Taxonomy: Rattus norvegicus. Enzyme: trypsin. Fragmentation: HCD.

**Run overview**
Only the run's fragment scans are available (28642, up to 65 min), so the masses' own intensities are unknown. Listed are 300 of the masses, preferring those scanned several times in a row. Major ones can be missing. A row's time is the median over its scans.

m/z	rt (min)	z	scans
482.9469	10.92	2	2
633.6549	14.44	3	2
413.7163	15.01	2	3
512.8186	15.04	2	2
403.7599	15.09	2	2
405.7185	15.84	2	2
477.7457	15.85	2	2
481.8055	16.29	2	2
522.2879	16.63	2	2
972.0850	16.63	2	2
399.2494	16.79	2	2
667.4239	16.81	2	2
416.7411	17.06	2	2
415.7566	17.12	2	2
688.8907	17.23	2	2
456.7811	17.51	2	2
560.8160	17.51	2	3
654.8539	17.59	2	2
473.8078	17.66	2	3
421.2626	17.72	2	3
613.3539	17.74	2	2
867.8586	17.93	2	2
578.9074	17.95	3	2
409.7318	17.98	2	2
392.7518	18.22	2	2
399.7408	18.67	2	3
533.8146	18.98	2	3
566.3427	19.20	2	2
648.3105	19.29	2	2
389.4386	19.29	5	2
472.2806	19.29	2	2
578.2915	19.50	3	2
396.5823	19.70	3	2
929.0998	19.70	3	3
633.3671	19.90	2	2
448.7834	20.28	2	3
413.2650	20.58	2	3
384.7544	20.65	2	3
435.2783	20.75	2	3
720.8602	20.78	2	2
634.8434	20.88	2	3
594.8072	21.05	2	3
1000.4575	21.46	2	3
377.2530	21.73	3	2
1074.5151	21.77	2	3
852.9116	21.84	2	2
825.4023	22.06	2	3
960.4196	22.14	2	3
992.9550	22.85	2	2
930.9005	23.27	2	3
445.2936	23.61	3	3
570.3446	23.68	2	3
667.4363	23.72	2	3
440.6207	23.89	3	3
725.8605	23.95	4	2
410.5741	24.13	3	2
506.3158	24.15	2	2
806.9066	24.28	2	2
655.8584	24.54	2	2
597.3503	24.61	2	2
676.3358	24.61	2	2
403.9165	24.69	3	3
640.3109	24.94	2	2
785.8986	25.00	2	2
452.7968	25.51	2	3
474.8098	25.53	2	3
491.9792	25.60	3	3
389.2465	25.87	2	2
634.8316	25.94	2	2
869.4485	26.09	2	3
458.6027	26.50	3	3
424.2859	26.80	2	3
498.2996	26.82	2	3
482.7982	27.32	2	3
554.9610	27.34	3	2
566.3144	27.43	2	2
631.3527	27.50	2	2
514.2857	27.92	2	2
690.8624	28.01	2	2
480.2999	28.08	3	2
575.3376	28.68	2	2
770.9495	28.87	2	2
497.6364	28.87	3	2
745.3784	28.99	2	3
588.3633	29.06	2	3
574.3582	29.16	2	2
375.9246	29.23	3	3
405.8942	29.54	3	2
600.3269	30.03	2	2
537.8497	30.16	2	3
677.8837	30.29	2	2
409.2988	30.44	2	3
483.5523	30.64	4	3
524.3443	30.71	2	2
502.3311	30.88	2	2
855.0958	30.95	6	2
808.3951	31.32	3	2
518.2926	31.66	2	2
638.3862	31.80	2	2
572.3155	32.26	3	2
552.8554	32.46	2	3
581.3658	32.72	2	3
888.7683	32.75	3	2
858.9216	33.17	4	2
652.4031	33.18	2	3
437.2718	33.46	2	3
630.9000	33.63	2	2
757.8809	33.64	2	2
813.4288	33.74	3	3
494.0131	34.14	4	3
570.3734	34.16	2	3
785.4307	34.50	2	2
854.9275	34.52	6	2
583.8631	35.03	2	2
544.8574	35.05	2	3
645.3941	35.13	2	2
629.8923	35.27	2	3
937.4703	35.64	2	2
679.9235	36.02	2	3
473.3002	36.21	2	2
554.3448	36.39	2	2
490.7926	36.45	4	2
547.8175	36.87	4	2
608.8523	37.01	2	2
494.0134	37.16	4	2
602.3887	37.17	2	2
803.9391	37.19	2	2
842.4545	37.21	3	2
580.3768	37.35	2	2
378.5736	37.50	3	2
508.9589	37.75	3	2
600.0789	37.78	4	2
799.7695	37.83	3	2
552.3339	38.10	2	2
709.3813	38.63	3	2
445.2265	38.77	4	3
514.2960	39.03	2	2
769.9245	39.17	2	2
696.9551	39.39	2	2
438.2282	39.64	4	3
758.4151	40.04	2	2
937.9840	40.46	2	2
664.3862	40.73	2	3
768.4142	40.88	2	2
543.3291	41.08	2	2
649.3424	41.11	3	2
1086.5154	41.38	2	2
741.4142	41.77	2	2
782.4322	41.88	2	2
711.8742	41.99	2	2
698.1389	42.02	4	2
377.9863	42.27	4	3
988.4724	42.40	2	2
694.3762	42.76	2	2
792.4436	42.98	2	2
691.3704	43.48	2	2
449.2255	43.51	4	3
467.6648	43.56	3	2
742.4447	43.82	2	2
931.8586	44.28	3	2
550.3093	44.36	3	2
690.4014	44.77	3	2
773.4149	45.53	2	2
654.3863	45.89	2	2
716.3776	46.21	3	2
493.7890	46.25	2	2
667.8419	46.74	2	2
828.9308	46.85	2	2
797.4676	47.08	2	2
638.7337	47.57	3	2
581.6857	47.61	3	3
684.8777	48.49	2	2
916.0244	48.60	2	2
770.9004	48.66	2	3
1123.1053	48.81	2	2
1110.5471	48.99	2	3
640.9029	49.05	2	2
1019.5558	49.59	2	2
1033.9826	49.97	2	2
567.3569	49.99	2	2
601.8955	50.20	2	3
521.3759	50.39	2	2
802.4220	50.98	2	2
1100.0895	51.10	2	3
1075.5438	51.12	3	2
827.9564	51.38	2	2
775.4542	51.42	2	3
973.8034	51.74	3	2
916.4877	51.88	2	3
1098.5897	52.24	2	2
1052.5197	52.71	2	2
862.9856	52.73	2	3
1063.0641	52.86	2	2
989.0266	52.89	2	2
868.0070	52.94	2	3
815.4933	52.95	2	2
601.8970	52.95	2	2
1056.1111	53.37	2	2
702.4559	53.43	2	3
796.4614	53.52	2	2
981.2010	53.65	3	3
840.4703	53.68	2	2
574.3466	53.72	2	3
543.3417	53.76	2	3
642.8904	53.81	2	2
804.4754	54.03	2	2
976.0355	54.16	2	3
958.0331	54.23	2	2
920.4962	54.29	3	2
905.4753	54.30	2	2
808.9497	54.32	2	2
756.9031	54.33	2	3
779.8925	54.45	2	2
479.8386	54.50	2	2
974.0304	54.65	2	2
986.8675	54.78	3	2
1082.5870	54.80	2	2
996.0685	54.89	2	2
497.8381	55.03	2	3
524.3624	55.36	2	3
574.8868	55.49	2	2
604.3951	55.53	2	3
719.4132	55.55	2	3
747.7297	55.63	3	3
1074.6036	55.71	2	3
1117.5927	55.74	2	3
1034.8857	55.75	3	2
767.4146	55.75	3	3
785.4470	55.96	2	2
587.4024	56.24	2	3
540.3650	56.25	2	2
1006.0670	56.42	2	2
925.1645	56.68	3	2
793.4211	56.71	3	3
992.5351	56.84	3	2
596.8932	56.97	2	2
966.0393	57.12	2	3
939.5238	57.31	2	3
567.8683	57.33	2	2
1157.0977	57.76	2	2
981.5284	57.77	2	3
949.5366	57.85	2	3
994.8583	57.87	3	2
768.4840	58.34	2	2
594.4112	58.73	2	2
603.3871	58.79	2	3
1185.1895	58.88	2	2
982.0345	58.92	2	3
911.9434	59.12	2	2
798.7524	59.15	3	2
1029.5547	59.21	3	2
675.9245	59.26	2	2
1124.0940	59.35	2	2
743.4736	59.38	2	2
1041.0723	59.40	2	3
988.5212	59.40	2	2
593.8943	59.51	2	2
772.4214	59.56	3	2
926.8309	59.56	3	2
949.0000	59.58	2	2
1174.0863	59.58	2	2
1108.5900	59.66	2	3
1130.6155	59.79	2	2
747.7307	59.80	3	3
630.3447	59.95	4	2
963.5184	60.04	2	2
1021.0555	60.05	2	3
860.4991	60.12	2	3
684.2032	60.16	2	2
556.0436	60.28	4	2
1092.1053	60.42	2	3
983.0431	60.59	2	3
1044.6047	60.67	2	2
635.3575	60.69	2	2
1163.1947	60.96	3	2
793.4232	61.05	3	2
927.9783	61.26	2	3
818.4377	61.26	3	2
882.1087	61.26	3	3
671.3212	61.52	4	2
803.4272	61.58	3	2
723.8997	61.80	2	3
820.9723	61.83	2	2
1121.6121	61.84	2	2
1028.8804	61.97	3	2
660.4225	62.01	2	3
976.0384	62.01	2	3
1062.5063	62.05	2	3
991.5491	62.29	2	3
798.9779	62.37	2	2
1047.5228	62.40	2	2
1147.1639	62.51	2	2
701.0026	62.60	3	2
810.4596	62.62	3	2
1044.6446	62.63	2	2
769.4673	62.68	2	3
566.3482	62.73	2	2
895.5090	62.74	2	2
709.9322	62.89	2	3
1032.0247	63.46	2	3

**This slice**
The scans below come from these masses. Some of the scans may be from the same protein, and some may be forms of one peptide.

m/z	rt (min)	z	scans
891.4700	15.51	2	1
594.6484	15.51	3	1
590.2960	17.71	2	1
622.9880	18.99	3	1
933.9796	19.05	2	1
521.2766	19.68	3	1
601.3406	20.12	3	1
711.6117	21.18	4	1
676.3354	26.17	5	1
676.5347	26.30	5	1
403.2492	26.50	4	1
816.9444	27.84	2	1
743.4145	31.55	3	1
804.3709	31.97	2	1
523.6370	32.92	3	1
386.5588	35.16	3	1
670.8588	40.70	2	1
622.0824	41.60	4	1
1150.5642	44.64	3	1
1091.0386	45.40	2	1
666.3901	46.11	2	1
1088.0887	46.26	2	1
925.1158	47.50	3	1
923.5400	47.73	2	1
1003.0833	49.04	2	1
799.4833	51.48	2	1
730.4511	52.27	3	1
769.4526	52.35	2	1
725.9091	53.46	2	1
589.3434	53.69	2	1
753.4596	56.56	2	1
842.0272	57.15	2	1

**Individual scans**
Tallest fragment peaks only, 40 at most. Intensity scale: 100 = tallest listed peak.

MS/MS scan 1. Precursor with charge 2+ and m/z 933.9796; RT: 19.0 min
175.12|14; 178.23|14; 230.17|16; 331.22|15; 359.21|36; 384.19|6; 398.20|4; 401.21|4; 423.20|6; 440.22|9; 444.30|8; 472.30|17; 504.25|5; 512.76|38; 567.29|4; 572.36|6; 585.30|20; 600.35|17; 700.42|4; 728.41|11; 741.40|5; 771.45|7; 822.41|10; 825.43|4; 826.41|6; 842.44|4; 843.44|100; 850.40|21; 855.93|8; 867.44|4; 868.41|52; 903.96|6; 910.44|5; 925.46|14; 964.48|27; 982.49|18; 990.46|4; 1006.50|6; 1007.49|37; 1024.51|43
Peptide call: [+229.1629]-ELQQDPGERPSPER, probability 0.99
Peak assignments: 175.12 (y1), 230.17 (cleaved tag), 331.22 (a1), 359.21 (b1), 384.19 (y3-NH3), 401.21 (y3), 440.22 (internal PGER), 444.30 (a2), 472.30 (b2), 504.25 (y9-NH3^2+), 512.76 (y9^2+), 567.29 (y5-H2O), 572.36 (a3), 585.30 (y5), 600.35 (b3), 700.42 (a4), 728.41 (b4), 741.40 (y6), 825.43 (b5-H2O), 826.41 (b5-NH3), 843.44 (b5), 910.44 (y8-NH3), 925.46 (precursor-NH3^2+), 1006.50 (y9-H2O), 1007.49 (y9-NH3), 1024.51 (y9)

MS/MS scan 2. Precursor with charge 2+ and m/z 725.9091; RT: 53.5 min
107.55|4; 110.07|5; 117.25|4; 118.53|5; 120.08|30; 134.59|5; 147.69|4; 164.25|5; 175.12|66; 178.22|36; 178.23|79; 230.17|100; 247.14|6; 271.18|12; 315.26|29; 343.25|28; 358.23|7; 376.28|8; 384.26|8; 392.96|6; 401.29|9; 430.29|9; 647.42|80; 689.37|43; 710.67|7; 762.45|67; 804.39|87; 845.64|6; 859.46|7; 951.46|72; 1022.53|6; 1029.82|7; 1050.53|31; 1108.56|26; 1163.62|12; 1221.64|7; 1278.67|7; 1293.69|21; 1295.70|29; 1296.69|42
Peptide call: [+229.1629]-LSSGN[+0.9840]DFVLLR, probability 0.99
Peak assignments: 120.08 (F immonium), 175.12 (y1), 230.17 (cleaved tag), 247.14 (internal FV), 271.18 (y2-NH3), 315.26 (a1), 343.25 (b1), 384.26 (y3-NH3), 401.29 (y3), 430.29 (b2), 647.42 (y5), 689.37 (b5), 762.45 (y6), 804.39 (b6), 859.46 (y7-H2O), 951.46 (b7), 1022.53 (a8), 1050.53 (b8), 1108.56 (y10), 1163.62 (b9)

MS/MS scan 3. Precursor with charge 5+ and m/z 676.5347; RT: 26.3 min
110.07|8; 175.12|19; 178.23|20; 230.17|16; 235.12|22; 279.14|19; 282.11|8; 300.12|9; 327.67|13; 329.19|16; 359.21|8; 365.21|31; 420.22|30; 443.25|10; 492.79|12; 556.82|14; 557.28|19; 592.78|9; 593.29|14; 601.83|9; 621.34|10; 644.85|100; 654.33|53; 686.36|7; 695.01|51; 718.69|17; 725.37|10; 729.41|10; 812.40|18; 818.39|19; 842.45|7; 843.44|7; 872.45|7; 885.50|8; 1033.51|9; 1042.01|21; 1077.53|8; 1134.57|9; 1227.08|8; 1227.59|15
Peptide call: [+229.1629]-IRDDGVVQEEQSRPEDAPSDLSAPHSSAR isolated at M+1, probability 0.99
Peak assignments: 110.07 (H immonium), 175.12 (y1), 230.17 (cleaved tag), 235.12 (internal PH), 279.14 (y5^2+), 282.11 (internal PSD-H2O), 300.12 (internal PSD), 327.67 (y6^2+), 365.21 (b4^2+), 420.22 (y4), 443.25 (b6^2+), 492.79 (b7^2+), 556.82 (b8^2+), 557.28 (y5), 621.34 (b9^2+), 654.33 (y6), 695.01 (b16^3+), 718.69 (b17^3+), 725.37 (y7), 729.41 (b4), 812.40 (y8), 818.39 (b20^3+), 885.50 (b6), 1033.51 (b16-NH3^2+), 1042.01 (b16^2+), 1077.53 (b17^2+), 1227.08 (b20^2+), 1227.59 (b20^2+ M+1)

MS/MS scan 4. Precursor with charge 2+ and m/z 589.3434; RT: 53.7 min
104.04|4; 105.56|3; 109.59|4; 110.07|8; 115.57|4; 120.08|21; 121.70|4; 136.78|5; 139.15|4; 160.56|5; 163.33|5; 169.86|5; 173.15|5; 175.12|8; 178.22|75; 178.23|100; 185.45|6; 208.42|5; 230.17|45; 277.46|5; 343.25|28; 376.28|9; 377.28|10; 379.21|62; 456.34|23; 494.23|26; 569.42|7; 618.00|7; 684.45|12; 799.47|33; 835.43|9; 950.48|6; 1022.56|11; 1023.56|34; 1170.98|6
Peptide call: [+229.1629]-LLIN[+0.9840]DFGR, probability 0.99
Peak assignments: 120.08 (F immonium), 175.12 (y1), 230.17 (cleaved tag), 343.25 (b1), 379.21 (y3), 456.34 (b2), 494.23 (y4), 569.42 (b3), 684.45 (b4), 799.47 (b5), 835.43 (y7)

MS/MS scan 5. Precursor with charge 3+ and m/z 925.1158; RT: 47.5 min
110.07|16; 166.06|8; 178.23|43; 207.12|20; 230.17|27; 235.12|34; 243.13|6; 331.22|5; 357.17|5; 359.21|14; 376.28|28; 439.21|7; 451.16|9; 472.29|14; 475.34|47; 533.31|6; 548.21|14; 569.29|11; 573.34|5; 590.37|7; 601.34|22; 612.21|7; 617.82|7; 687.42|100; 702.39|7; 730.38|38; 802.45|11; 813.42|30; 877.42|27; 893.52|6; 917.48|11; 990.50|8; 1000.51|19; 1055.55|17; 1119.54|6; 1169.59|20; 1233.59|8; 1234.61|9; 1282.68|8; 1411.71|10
Peptide call: [+229.1629]-ELEEM[+15.9949]IENLEPHM[+15.9949]DDPDVK[+229.1629], probability 0.99
Peak assignments: 110.07 (H immonium), 207.12 (internal PH-CO), 230.17 (cleaved tag), 235.12 (internal PH), 243.13 (internal LE), 331.22 (a1), 357.17 (internal IEN), 359.21 (b1), 376.28 (y1), 472.29 (b2), 475.34 (y2), 573.34 (a3), 590.37 (y3), 601.34 (b3), 612.21 (internal PHM[+15.9949]DD), 687.42 (y4), 702.39 (a4), 730.38 (b4), 802.45 (y5), 813.42 (b5-CH4SO), 877.42 (b5), 917.48 (y6), 990.50 (b6), 1000.51 (y7-CH4SO), 1055.55 (b7-CH4SO), 1119.54 (b7), 1169.59 (b8-CH4SO), 1233.59 (b8), 1282.68 (b9-CH4SO), 1411.71 (b10-CH4SO)

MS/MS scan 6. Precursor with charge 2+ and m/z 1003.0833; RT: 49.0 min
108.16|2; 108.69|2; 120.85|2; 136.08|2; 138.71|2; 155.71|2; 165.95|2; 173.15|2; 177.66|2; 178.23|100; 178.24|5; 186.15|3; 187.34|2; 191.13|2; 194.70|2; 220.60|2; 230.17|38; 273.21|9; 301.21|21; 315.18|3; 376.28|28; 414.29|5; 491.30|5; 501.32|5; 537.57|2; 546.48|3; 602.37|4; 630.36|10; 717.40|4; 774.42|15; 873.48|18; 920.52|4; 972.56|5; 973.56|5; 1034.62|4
Peptide call: [+229.1629]-AISESGVVLTTNLDK[+229.1629], probability 0.99
Peak assignments: 230.17 (cleaved tag), 273.21 (a1), 301.21 (b1), 376.28 (y1), 414.29 (b2), 491.30 (y2), 501.32 (b3), 602.37 (a4), 630.36 (b4), 717.40 (b5), 774.42 (b6), 873.48 (b7), 920.52 (y6), 972.56 (b8), 973.56 (b8 M+1)

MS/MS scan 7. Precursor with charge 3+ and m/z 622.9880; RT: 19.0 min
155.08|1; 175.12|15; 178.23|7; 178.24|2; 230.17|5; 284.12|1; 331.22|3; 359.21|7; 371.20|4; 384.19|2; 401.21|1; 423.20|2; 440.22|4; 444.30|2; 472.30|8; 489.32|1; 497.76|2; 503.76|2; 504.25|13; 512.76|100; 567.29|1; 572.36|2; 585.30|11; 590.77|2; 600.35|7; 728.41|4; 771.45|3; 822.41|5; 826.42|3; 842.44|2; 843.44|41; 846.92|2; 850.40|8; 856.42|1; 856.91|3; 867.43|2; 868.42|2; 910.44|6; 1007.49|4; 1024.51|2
Same neutral mass as scan 1, in a different charge state and at about the same time. Recurring here: that scan's b3, b4, b5, y1, y3, y5, y9 and y9^2+.
Peptide call: [+229.1629]-ELQQDPGERPSPER, probability 0.99
Peak assignments: 155.08 (internal PG), 175.12 (y1), 230.17 (cleaved tag), 284.12 (internal PGE), 331.22 (a1), 359.21 (b1), 371.20 (y6^2+), 384.19 (y3-NH3), 401.21 (y3), 440.22 (internal PGER), 444.30 (a2), 472.30 (b2), 503.76 (y9-H2O^2+), 504.25 (y9-NH3^2+), 512.76 (y9^2+), 567.29 (y5-H2O), 572.36 (a3), 585.30 (y5), 600.35 (b3), 728.41 (b4), 826.42 (b5-NH3), 843.44 (b5), 846.92 (b13^2+), 910.44 (y8-NH3), 1007.49 (y9-NH3), 1024.51 (y9)

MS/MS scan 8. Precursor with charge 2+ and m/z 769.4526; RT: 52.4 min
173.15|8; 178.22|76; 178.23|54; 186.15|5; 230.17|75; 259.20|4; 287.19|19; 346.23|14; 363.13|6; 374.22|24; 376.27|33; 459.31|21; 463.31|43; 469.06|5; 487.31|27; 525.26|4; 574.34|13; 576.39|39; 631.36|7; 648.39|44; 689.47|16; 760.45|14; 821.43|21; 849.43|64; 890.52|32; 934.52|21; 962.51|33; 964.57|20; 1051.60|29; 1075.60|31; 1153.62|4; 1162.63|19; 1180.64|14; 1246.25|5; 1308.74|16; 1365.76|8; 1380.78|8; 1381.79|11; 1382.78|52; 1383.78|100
Peptide call: [+229.1629]-GSLSGW[+31.9898]ILSK[+229.1629], probability 0.90
Peak assignments: 230.17 (cleaved tag), 259.20 (a1), 287.19 (b1), 346.23 (a2), 363.13 (internal SGW[+31.9898]), 374.22 (b2), 376.27 (y1), 459.31 (a3), 463.31 (y2), 487.31 (b3), 574.34 (b4), 576.39 (y3), 631.36 (b5), 689.47 (y4), 760.45 (precursor-H2O^2+), 821.43 (a6), 849.43 (b6), 890.52 (y5-NH3), 934.52 (a7), 962.51 (b7), 964.57 (y6), 1051.60 (y7), 1075.60 (b8), 1162.63 (b9)

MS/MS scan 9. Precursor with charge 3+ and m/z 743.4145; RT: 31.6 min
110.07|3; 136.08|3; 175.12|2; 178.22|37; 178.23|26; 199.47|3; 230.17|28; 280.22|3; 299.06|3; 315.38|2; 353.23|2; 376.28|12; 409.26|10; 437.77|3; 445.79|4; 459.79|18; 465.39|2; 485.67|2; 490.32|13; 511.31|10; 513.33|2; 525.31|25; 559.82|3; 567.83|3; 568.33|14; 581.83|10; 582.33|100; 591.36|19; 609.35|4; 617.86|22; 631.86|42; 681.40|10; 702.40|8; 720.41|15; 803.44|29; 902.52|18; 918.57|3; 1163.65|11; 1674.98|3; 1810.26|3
Peptide call: [+229.1629]-K[+229.1629]TETMNVVM[+15.9949]ETNK[+229.1629], probability 0.99
Peak assignments: 230.17 (cleaved tag), 376.28 (y1), 409.26 (b3^2+), 459.79 (b4^2+), 490.32 (y2), 525.31 (b5^2+), 582.33 (b6^2+), 591.36 (y3), 631.86 (b7^2+), 681.40 (b8^2+), 702.40 (y4-H2O), 720.41 (y4), 803.44 (y5-CH4SO), 902.52 (y6-CH4SO), 918.57 (b4), 1163.65 (b6)

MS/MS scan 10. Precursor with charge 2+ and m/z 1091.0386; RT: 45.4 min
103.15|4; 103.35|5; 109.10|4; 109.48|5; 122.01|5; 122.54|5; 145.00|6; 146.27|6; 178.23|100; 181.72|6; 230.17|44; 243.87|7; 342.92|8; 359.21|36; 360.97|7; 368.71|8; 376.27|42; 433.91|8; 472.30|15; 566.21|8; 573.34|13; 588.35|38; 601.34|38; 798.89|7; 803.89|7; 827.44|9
Peptide call: [+229.1629]-ELEPEM[+15.9949]EFDVEPDK[+229.1629], probability 0.90
Peak assignments: 230.17 (cleaved tag), 359.21 (b1), 376.27 (y1), 472.30 (b2), 573.34 (a3), 588.35 (y3), 601.34 (b3)

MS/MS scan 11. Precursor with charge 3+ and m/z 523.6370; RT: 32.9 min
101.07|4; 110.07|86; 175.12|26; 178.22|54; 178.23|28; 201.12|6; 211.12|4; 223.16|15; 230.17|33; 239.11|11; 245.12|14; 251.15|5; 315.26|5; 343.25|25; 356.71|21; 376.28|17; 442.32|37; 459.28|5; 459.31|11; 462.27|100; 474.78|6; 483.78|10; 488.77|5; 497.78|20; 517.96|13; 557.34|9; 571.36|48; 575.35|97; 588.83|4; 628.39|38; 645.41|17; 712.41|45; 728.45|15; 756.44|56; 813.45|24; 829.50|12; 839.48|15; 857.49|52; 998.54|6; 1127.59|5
Peptide call: [+229.1629]-LVEGQTHISISR, probability 0.99
Peak assignments: 101.07 (Q immonium), 110.07 (H immonium), 175.12 (y1), 201.12 (internal IS), 211.12 (internal TH-CO), 223.16 (internal HI-CO), 230.17 (cleaved tag), 239.11 (internal TH), 245.12 (y2-NH3), 251.15 (internal HI), 315.26 (a1), 343.25 (b1), 356.71 (y6^2+), 442.32 (b2), 462.27 (y4), 488.77 (b7-H2O^2+), 497.78 (b7^2+), 517.96 (precursor-NH3^3+), 557.34 (y5-H2O), 571.36 (b3), 575.35 (y5), 588.83 (b9-H2O^2+), 628.39 (b4), 712.41 (y6), 728.45 (a5), 756.44 (b5), 813.45 (y7), 829.50 (a6), 839.48 (b6-H2O), 857.49 (b6), 998.54 (y9), 1127.59 (y10)

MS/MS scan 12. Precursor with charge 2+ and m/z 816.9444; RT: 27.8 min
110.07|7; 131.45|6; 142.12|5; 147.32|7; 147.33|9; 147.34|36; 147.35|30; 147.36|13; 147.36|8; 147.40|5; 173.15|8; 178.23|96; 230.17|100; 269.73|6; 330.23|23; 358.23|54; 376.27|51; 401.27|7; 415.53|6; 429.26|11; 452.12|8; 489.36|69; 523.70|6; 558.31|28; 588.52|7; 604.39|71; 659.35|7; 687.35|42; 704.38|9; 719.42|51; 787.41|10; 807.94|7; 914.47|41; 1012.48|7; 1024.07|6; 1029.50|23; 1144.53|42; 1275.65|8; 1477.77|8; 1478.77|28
Peptide call: [+229.1629]-QAEEQVN[+0.9840]DLK[+229.1629], probability 0.99
Peak assignments: 230.17 (cleaved tag), 330.23 (a1), 358.23 (b1), 376.27 (y1), 401.27 (a2), 429.26 (b2), 489.36 (y2), 558.31 (b3), 604.39 (y3), 659.35 (a4), 687.35 (b4), 719.42 (y4), 807.94 (precursor-H2O^2+), 914.47 (b6), 1012.48 (b7-NH3), 1029.50 (b7), 1144.53 (b8), 1275.65 (y9)

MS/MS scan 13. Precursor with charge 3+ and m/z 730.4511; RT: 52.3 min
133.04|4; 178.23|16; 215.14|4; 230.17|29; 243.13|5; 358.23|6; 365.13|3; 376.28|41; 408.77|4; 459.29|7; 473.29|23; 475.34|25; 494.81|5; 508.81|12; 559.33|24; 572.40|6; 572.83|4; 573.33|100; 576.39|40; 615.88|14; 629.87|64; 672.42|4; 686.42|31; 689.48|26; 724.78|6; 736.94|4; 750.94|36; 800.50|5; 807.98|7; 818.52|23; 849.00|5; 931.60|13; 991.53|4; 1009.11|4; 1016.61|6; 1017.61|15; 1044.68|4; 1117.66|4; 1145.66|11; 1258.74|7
Peptide call: [+229.1629]-QK[+229.1629]TEAELLELTVK[+229.1629], probability 0.99
Peak assignments: 215.14 (internal LT), 230.17 (cleaved tag), 243.13 (internal EL), 358.23 (b1), 376.28 (y1), 408.77 (b3^2+), 473.29 (b4^2+), 475.34 (y2), 508.81 (b5^2+), 573.33 (b6^2+), 576.39 (y3), 629.87 (b7^2+), 686.42 (b8^2+), 689.48 (y4), 750.94 (b9^2+), 800.50 (y5-H2O), 818.52 (y5), 849.00 (b11-H2O^2+), 931.60 (y6), 1016.61 (b5), 1044.68 (y7), 1117.66 (a6), 1145.66 (b6), 1258.74 (b7)

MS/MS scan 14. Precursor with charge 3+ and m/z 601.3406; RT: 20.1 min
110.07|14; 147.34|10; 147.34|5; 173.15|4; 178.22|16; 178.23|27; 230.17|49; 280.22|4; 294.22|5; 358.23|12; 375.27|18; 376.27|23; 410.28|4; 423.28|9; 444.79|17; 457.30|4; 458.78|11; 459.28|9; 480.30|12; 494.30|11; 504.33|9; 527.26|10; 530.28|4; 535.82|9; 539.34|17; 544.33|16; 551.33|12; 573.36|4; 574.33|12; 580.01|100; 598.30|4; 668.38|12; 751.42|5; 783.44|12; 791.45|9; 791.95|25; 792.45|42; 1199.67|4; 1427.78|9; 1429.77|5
Peptide call: [+229.1629]-K[+229.1629]QSNAM[+15.9949]EYK[+229.1629], probability 0.90
Peak assignments: 230.17 (cleaved tag), 294.22 (b1^2+), 376.27 (y1), 458.78 (b4^2+), 494.30 (b5^2+), 539.34 (y2), 580.01 (precursor-CH4SO^3+), 668.38 (y3), 751.42 (y4-CH4SO), 1199.67 (b7-CH4SO)

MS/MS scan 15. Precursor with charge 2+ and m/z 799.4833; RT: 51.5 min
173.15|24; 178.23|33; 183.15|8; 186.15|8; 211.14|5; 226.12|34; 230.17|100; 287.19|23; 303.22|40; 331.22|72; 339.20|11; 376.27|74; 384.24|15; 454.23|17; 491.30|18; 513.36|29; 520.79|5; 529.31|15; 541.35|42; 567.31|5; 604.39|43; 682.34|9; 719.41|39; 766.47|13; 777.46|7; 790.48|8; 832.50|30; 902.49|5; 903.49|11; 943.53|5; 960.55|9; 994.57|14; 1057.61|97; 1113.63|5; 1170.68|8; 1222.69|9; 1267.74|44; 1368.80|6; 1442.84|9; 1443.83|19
Peptide call: [+229.1629]-TPLPQIDLDK[+229.1629], probability 0.99
Peak assignments: 183.15 (internal PL-CO), 211.14 (internal PL), 226.12 (internal PQ), 230.17 (cleaved tag), 303.22 (a1), 331.22 (b1), 339.20 (internal LPQ), 376.27 (y1), 454.23 (internal PQID), 491.30 (y2), 513.36 (a3), 520.79 (y7-NH3^2+), 529.31 (y7^2+), 541.35 (b3), 567.31 (internal PQIDL), 604.39 (y3), 682.34 (internal PQIDLD), 719.41 (y4), 766.47 (b5), 790.48 (precursor-H2O^2+), 832.50 (y5), 943.53 (y6-NH3), 960.55 (y6), 994.57 (b7), 1057.61 (y7), 1170.68 (y8), 1222.69 (b9), 1267.74 (y9)

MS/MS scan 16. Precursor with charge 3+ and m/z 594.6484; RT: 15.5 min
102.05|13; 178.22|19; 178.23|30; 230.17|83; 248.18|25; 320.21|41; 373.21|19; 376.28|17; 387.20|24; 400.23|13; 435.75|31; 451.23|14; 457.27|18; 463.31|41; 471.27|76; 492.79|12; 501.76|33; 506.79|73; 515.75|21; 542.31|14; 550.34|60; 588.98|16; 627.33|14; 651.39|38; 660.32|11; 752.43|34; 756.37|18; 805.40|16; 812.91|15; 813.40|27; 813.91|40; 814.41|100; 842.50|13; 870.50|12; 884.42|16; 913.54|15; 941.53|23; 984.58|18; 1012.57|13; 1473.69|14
Peptide call: [+229.1629]-EREEQETTSSK[+229.1629], probability 0.99
Peak assignments: 102.05 (E immonium), 230.17 (cleaved tag), 376.28 (y1), 387.20 (b4^2+), 451.23 (b5^2+), 463.31 (y2), 515.75 (b6^2+), 550.34 (y3), 588.98 (precursor-NH3^3+), 627.33 (b3-NH3), 651.39 (y4), 660.32 (b9^2+), 752.43 (y5), 756.37 (b4-NH3), 884.42 (b5-NH3)

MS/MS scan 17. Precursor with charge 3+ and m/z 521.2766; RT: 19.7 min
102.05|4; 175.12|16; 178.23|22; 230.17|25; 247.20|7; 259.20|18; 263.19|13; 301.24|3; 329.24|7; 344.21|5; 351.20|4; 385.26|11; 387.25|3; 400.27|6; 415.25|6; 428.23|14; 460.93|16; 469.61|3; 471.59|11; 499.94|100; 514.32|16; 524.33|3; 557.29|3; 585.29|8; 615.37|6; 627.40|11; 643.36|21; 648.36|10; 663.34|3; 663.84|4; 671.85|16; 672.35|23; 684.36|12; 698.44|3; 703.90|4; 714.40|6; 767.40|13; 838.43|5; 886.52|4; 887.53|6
Peptide call: [+229.1629]-VANEAM[+15.9949]C[+57.0215]RPIR, probability 0.99
Peak assignments: 102.05 (E immonium), 175.12 (y1), 230.17 (cleaved tag), 301.24 (a1), 329.24 (b1), 351.20 (y5^2+), 385.26 (y3), 400.27 (b2), 499.94 (precursor-CH4SO^3+), 514.32 (b3), 524.33 (y4-NH3), 615.37 (a4), 643.36 (b4), 684.36 (y5-NH3), 714.40 (b5)

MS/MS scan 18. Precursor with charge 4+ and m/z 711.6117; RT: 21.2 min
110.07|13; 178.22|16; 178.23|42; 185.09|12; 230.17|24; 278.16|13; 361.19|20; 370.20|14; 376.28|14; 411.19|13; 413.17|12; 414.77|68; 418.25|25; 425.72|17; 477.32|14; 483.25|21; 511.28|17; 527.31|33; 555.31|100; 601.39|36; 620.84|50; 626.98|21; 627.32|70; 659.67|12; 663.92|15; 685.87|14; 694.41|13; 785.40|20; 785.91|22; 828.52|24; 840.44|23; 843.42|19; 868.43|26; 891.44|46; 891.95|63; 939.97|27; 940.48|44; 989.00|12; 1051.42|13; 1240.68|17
Peptide call: [+229.1629]-STHPSEPPPDAEEPEADARPGAK[+229.1629], probability 0.99
Peak assignments: 110.07 (H immonium), 185.09 (internal PS), 230.17 (cleaved tag), 278.16 (b3^2+), 361.19 (b5-H2O^2+), 370.20 (b5^2+), 376.28 (y1), 411.19 (internal PSEP), 413.17 (internal PDAE), 414.77 (y6^2+), 418.25 (b2), 425.72 (b6-H2O^2+), 483.25 (b7^2+), 527.31 (a3), 555.31 (b3), 601.39 (y4), 620.84 (y10^2+), 626.98 (y16^3+), 785.40 (y13^2+), 785.91 (y13^2+ M+1), 828.52 (y6), 840.44 (a6), 868.43 (b6), 891.44 (y15^2+), 891.95 (y15^2+ M+1), 939.97 (y16^2+), 940.48 (y16^2+ M+1), 1240.68 (y10)

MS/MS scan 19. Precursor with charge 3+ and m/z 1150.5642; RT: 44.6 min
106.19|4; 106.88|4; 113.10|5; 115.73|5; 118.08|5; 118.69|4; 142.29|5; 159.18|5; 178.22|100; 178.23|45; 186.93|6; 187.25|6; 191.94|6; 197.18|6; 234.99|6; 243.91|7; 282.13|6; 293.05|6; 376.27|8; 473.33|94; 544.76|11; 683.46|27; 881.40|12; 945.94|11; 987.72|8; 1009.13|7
Peptide call: [+229.1629]-AREEEEDSTIEAGDQVSDDTVEMPLPK[+229.1629] isolated at M+1, probability 0.60
Peak assignments: 376.27 (y1), 473.33 (y2), 544.76 (b7^2+), 683.46 (y4), 881.40 (b14^2+)

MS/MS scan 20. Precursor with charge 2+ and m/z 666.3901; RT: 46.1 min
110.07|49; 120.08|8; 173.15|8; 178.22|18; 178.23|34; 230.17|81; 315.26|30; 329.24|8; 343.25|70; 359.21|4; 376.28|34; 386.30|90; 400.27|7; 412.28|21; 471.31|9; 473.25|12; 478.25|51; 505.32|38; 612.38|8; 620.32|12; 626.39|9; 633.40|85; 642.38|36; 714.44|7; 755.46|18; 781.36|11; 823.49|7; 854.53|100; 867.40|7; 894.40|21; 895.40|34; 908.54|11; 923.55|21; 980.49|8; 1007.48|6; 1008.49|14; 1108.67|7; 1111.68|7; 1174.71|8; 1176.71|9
Peptide call: unknown

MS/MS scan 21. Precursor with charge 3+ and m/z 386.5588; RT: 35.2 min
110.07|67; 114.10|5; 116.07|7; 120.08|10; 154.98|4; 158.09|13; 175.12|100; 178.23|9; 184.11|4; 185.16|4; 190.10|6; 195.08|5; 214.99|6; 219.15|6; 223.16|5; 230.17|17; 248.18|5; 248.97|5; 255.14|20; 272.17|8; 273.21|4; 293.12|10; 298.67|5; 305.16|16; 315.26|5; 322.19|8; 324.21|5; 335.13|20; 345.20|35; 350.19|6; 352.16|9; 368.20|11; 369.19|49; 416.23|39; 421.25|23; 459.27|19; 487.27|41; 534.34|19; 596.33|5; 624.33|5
Peptide call: [+229.1629]-N[+0.9840]AAHIVFR, probability 0.99
Peak assignments: 110.07 (H immonium), 120.08 (F immonium), 158.09 (y1-NH3), 175.12 (y1), 230.17 (cleaved tag), 305.16 (y2-NH3), 322.19 (y2), 345.20 (b1), 416.23 (b2), 421.25 (y3), 459.27 (a3), 487.27 (b3), 534.34 (y4), 596.33 (a4), 624.33 (b4)

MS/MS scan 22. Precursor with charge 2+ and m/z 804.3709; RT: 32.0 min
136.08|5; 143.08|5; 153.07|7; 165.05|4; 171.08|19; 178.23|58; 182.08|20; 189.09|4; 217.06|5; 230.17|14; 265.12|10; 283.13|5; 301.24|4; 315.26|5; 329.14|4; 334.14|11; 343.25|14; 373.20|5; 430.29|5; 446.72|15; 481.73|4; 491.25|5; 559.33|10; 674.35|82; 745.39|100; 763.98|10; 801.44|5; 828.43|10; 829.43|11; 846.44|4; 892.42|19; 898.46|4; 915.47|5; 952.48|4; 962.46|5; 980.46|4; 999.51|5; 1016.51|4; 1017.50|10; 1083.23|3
Peptide call: [+229.1629]-LSEDAM[+15.9949]STASSTY, probability 0.99
Peak assignments: 136.08 (Y immonium), 171.08 (internal ST-H2O), 182.08 (y1), 189.09 (internal ST), 230.17 (cleaved tag), 265.12 (y2-H2O), 283.13 (y2), 315.26 (a1), 343.25 (b1), 430.29 (b2), 559.33 (b3), 674.35 (b4), 745.39 (b5), 828.43 (b6-CH4SO), 829.43 (b6-CH4SO M+1), 892.42 (b6), 1016.51 (b8-CH4SO)

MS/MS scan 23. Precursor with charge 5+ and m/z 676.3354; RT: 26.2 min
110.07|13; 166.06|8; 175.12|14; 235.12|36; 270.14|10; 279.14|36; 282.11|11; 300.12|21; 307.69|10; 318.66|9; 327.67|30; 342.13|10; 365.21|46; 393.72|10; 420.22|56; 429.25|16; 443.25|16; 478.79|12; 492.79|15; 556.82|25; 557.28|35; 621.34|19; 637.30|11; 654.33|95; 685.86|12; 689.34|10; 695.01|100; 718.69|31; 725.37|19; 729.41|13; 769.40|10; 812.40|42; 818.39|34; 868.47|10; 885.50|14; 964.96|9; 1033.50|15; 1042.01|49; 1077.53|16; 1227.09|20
Peptide call: [+229.1629]-IRDDGVVQEEQSRPEDAPSDLSAPHSSAR, probability 0.99
Peak assignments: 110.07 (H immonium), 175.12 (y1), 235.12 (internal PH), 270.14 (y5-H2O^2+), 279.14 (y5^2+), 282.11 (internal PSD-H2O), 300.12 (internal PSD), 307.69 (b3^2+), 318.66 (y6-H2O^2+), 327.67 (y6^2+), 342.13 (internal PED), 365.21 (b4^2+), 393.72 (b5^2+), 420.22 (y4), 443.25 (b6^2+), 492.79 (b7^2+), 556.82 (b8^2+), 557.28 (y5), 621.34 (b9^2+), 637.30 (y6-NH3), 654.33 (y6), 685.86 (b10^2+), 695.01 (b16^3+), 718.69 (b17^3+), 725.37 (y7), 729.41 (b4), 769.40 (b5-NH3), 812.40 (y8), 818.39 (b20^3+), 868.47 (b6-NH3), 885.50 (b6), 1033.50 (b16-NH3^2+), 1042.01 (b16^2+), 1077.53 (b17^2+), 1227.09 (b20^2+)

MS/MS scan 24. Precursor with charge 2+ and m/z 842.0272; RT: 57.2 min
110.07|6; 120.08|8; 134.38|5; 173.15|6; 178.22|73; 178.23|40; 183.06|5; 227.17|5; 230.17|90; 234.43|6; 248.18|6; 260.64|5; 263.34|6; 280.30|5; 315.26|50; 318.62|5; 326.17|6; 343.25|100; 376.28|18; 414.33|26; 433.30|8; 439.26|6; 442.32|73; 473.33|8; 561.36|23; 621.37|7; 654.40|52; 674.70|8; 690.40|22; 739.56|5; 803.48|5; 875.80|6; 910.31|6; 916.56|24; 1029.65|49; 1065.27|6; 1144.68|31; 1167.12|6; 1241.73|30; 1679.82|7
Peptide call: [+229.1629]-IVPN[+0.9840]ILLEQGK[+229.1629], probability 0.99
Peak assignments: 227.17 (internal IL), 230.17 (cleaved tag), 315.26 (a1), 326.17 (internal PN[+0.9840]I), 343.25 (b1), 376.28 (y1), 414.33 (a2), 433.30 (y2), 439.26 (internal PN[+0.9840]IL), 442.32 (b2), 561.36 (y3), 621.37 (y9^2+), 654.40 (b4), 690.40 (y4), 803.48 (y5), 916.56 (y6), 1029.65 (y7), 1144.68 (y8), 1241.73 (y9)

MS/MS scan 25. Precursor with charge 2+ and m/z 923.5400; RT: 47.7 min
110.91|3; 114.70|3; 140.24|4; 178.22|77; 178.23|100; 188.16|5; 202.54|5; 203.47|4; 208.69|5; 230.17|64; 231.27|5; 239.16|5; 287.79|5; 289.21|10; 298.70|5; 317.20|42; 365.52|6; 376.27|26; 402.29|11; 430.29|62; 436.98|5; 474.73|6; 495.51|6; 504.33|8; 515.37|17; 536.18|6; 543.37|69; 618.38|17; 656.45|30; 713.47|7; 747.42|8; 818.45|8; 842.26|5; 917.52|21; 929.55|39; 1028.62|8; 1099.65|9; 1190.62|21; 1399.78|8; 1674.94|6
Peptide call: [+229.1629]-SLLLGTDVAENQK[+229.1629], probability 0.99
Peak assignments: 230.17 (cleaved tag), 289.21 (a1), 317.20 (b1), 376.27 (y1), 402.29 (a2), 430.29 (b2), 504.33 (y2), 515.37 (a3), 543.37 (b3), 618.38 (y3), 656.45 (b4), 713.47 (b5), 747.42 (y4), 818.45 (y5), 917.52 (y6), 929.55 (b7), 1028.62 (b8), 1099.65 (b9), 1190.62 (y9)

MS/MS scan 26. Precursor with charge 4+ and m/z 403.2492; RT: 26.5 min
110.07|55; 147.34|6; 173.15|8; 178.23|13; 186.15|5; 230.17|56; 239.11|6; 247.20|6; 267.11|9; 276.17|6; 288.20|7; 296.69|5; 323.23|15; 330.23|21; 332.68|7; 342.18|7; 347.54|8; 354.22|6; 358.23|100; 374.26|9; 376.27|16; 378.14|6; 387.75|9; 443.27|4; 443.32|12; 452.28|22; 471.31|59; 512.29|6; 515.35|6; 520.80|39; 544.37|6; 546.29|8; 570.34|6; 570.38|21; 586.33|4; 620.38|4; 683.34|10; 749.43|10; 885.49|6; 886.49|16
Peptide call: [+229.1629]-QLVHEELRK[+229.1629], probability 0.99
Peak assignments: 110.07 (H immonium), 230.17 (cleaved tag), 239.11 (internal HE-CO), 267.11 (internal HE), 323.23 (y3^2+), 330.23 (a1), 347.54 (y6^3+), 354.22 (b4^2+), 358.23 (b1), 376.27 (y1), 387.75 (y4^2+), 443.27 (y5-H2O^2+), 443.32 (a2), 452.28 (y5^2+), 471.31 (b2), 512.29 (y6-NH3^2+), 515.35 (y2-NH3), 520.80 (y6^2+), 570.34 (y7^2+), 570.38 (b3)

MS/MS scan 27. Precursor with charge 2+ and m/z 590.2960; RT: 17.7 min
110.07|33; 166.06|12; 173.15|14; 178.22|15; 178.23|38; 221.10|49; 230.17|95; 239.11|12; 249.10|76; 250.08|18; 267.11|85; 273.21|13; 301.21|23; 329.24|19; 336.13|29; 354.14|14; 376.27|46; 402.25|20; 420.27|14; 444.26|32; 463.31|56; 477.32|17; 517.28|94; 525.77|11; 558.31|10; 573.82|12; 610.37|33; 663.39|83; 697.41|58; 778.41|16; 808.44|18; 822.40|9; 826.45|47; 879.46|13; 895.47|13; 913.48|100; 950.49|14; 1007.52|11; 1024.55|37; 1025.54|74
Peptide call: EHSESFSK[+229.1629], probability 0.99
Peak assignments: 110.07 (H immonium), 230.17 (cleaved tag), 239.11 (a2), 249.10 (b2-H2O), 267.11 (b2), 336.13 (b3-H2O), 354.14 (b3), 376.27 (y1), 463.31 (y2), 525.77 (y7^2+), 610.37 (y3), 697.41 (y4), 808.44 (y5-H2O), 826.45 (y5), 895.47 (y6-H2O), 913.48 (y6)

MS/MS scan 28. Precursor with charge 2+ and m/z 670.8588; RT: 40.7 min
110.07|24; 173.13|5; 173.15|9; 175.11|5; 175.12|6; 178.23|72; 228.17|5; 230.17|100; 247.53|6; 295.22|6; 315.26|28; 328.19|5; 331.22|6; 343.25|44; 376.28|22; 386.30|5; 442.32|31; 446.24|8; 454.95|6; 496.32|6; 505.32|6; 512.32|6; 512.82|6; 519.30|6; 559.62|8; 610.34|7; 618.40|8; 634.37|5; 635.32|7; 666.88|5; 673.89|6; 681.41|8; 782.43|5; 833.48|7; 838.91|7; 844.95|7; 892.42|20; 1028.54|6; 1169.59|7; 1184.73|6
Peptide call: no confident match

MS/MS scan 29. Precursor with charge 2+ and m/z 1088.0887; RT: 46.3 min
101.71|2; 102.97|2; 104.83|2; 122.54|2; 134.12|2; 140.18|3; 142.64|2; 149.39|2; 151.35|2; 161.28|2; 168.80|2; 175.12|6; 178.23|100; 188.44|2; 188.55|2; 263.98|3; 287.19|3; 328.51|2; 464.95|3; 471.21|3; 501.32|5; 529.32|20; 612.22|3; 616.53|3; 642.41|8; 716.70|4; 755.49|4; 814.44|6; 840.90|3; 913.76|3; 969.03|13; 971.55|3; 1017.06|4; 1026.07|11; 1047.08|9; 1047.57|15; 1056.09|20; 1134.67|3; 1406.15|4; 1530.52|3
Peptide call: [+229.1629]-GLEILTDM[+15.9949]SRPVQLSDR, probability 0.90
Peak assignments: 175.12 (y1), 287.19 (b1), 501.32 (a3), 529.32 (b3), 642.41 (b4), 755.49 (b5), 814.44 (y7), 971.55 (b7), 1056.09 (precursor-CH4SO^2+)

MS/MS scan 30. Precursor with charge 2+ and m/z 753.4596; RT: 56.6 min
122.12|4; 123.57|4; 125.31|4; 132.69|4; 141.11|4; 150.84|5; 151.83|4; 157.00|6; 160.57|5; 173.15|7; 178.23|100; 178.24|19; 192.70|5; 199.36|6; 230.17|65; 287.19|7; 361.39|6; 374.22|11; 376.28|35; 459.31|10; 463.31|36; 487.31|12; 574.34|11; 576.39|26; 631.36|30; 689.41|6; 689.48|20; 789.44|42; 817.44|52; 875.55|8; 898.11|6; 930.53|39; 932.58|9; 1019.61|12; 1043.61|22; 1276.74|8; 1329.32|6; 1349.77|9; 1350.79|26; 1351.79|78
Compared with scan 8, the neutral mass is about 31.99 Da lighter. Recurring here: scan 8's b2, b3, b4, b5, y1, y2, y3 and y4. Shifted by that mass: scan 8's b6 to 817.44, b7 to 930.53, b8 to 1043.61, y6 to 932.58, y7 to 1019.61.
Peptide call: [+229.1629]-GSLSGWILSK[+229.1629], probability 0.99
Peak assignments: 230.17 (cleaved tag), 287.19 (b1), 374.22 (b2), 376.28 (y1), 459.31 (a3), 463.31 (y2), 487.31 (b3), 574.34 (b4), 576.39 (y3), 631.36 (b5), 689.48 (y4), 789.44 (a6), 817.44 (b6), 875.55 (y5), 930.53 (b7), 932.58 (y6), 1019.61 (y7), 1043.61 (b8)

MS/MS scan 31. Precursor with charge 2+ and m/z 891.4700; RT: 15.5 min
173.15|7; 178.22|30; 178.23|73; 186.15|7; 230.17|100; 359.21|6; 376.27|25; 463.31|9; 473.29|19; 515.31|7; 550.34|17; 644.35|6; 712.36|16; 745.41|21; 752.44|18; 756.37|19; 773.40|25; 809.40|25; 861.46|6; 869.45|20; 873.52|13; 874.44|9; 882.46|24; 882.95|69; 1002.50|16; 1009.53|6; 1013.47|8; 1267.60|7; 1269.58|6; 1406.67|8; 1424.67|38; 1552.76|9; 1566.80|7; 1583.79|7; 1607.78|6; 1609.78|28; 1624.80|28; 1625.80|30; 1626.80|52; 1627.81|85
The same neutral mass as scan 16, in a different charge state and at about the same time. Shared peaks include that scan's y1, y2, y3 and y5.
Peptide call: [+229.1629]-EREEQETTSSK[+229.1629], probability 0.99
Peak assignments: 230.17 (cleaved tag), 359.21 (b1), 376.27 (y1), 463.31 (y2), 515.31 (b2), 550.34 (y3), 644.35 (b3), 712.36 (y10^2+), 745.41 (a4), 752.44 (y5), 756.37 (b4-NH3), 773.40 (b4), 882.46 (precursor-H2O^2+), 882.95 (precursor-NH3^2+), 1009.53 (y7), 1013.47 (b6-NH3), 1267.60 (y9), 1406.67 (b10)

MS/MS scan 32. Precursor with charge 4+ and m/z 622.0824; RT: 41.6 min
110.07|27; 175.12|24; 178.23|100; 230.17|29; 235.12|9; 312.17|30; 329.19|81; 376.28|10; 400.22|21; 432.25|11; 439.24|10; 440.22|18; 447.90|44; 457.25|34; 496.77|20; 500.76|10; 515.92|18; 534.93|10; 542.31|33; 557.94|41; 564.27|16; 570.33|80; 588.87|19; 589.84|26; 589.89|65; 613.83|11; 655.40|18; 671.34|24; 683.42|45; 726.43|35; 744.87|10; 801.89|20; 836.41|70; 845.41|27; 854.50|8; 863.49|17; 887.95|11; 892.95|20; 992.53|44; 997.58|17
Peptide call: [+229.1629]-SPQIAHEPHDFGGSLLLQPGR, probability 0.99
Peak assignments: 110.07 (H immonium), 175.12 (y1), 230.17 (cleaved tag), 235.12 (internal PH), 312.17 (y3-NH3), 329.19 (y3), 432.25 (b6^2+), 439.24 (y4-H2O), 440.22 (y4-NH3), 447.90 (b10^3+), 457.25 (y4), 496.77 (b7^2+), 515.92 (b12^3+), 534.93 (b13^3+), 542.31 (b3), 570.33 (y5), 613.83 (b9^2+), 655.40 (b4), 671.34 (b10^2+), 683.42 (y6), 726.43 (b5), 744.87 (b11^2+), 801.89 (b13^2+), 836.41 (b14-H2O^2+), 845.41 (b14^2+), 863.49 (b6), 892.95 (b15-H2O^2+), 992.53 (b7), 997.58 (y10)

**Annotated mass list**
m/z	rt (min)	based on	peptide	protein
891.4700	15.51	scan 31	[+229.1629]-EREEQETTSSK[+229.1629]	Tpr
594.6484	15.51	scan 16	[+229.1629]-EREEQETTSSK[+229.1629]	Tpr
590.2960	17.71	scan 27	EHSESFSK[+229.1629]	Cdc42bpb
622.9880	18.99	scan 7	[+229.1629]-ELQQDPGERPSPER	Ppp4r1
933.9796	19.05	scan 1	[+229.1629]-ELQQDPGERPSPER	Ppp4r1
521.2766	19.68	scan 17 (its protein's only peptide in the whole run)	[+229.1629]-VANEAM[+15.9949]C[+57.0215]RPIR	Oplah (rests on one peptide)
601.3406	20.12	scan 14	[+229.1629]-K[+229.1629]QSNAM[+15.9949]EYK[+229.1629]	Canx
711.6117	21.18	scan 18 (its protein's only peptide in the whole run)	[+229.1629]-STHPSEPPPDAEEPEADARPGAK[+229.1629]	Zcchc2 (rests on one peptide)
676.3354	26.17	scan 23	[+229.1629]-IRDDGVVQEEQSRPEDAPSDLSAPHSSAR	Ppp4r1
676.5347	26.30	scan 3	[+229.1629]-IRDDGVVQEEQSRPEDAPSDLSAPHSSAR isolated at M+1	Ppp4r1
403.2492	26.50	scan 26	[+229.1629]-QLVHEELRK[+229.1629]	Cdc42bpb
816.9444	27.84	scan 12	[+229.1629]-QAEEQVN[+0.9840]DLK[+229.1629]	Tpr
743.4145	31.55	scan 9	[+229.1629]-K[+229.1629]TETMNVVM[+15.9949]ETNK[+229.1629]	Tpr
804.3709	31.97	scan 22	[+229.1629]-LSEDAM[+15.9949]STASSTY	Ppp4r1
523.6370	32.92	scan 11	[+229.1629]-LVEGQTHISISR	C4
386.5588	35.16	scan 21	[+229.1629]-N[+0.9840]AAHIVFR	Pyroxd2
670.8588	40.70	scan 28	unassigned	-
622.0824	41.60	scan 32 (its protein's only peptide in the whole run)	[+229.1629]-SPQIAHEPHDFGGSLLLQPGR	Hexim2 (rests on one peptide)
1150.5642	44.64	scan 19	[+229.1629]-AREEEEDSTIEAGDQVSDDTVEMPLPK[+229.1629] isolated at M+1 (uncertain)	Tpr, if the peptide is right
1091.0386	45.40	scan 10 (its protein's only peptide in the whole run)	[+229.1629]-ELEPEM[+15.9949]EFDVEPDK[+229.1629]	Pnn (rests on one peptide)
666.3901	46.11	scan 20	unassigned	-
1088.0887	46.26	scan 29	[+229.1629]-GLEILTDM[+15.9949]SRPVQLSDR	Cct4
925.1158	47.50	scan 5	[+229.1629]-ELEEM[+15.9949]IENLEPHM[+15.9949]DDPDVK[+229.1629]	Ppp4r1
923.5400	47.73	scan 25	[+229.1629]-SLLLGTDVAENQK[+229.1629]	Pyroxd2
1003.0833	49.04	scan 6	[+229.1629]-AISESGVVLTTNLDK[+229.1629]	Ces1c
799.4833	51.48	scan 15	[+229.1629]-TPLPQIDLDK[+229.1629]	Ppp4r1
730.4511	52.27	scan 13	[+229.1629]-QK[+229.1629]TEAELLELTVK[+229.1629]	Ces1c
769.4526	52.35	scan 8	[+229.1629]-GSLSGW[+31.9898]ILSK[+229.1629]	Canx
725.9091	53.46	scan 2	[+229.1629]-LSSGN[+0.9840]DFVLLR	C4
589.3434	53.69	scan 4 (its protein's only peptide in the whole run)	[+229.1629]-LLIN[+0.9840]DFGR	Slbp (rests on one peptide)
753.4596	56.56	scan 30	[+229.1629]-GSLSGWILSK[+229.1629]	Canx
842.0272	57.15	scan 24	[+229.1629]-IVPN[+0.9840]ILLEQGK[+229.1629]	Cs

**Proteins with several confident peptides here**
- Scans 1, 3, 5, 7, 15, 22 and 23: 5 peptides of Serine/threonine-protein phosphatase 4 regulatory subunit 1 (Ppp4r1, Q8VI02). These scans cover residues 345-373, 458-481, 503-521 and 939-951 of its 951 residues.
- Scans 2 and 11: 2 peptides of Complement C4 (C4, P08649). These scans cover residues 74-84 and 303-314 of its 1737 residues.
- Scans 6 and 13: 2 peptides of Carboxylesterase 1C (Ces1c, P10959). These scans cover residues 243-257 and 287-299 of its 549 residues.
- Scans 8, 14 and 30: 2 peptides of Calnexin (Canx, P35565). These scans cover residues 79-88 and 508-516 of its 591 residues.
- Scans 9, 12, 16 and 31: 3 peptides of Nucleoprotein TPR (Tpr, F1MA98). These scans cover residues 565-575, 943-952 and 1265-1277 of its 2360 residues. Scan 19 may belong here too.
- Scans 21 and 25: 2 peptides of Pyridine nucleotide-disulfide oxidoreductase domain-containing protein 2 (Pyroxd2, Q68FT3). These scans cover residues 134-146 and 569-576 of its 581 residues.
- Scans 26 and 27: 2 peptides of Serine/threonine-protein kinase MRCK beta (Cdc42bpb, Q7TT49). These scans cover residues 648-655 and 891-899 of its 1713 residues.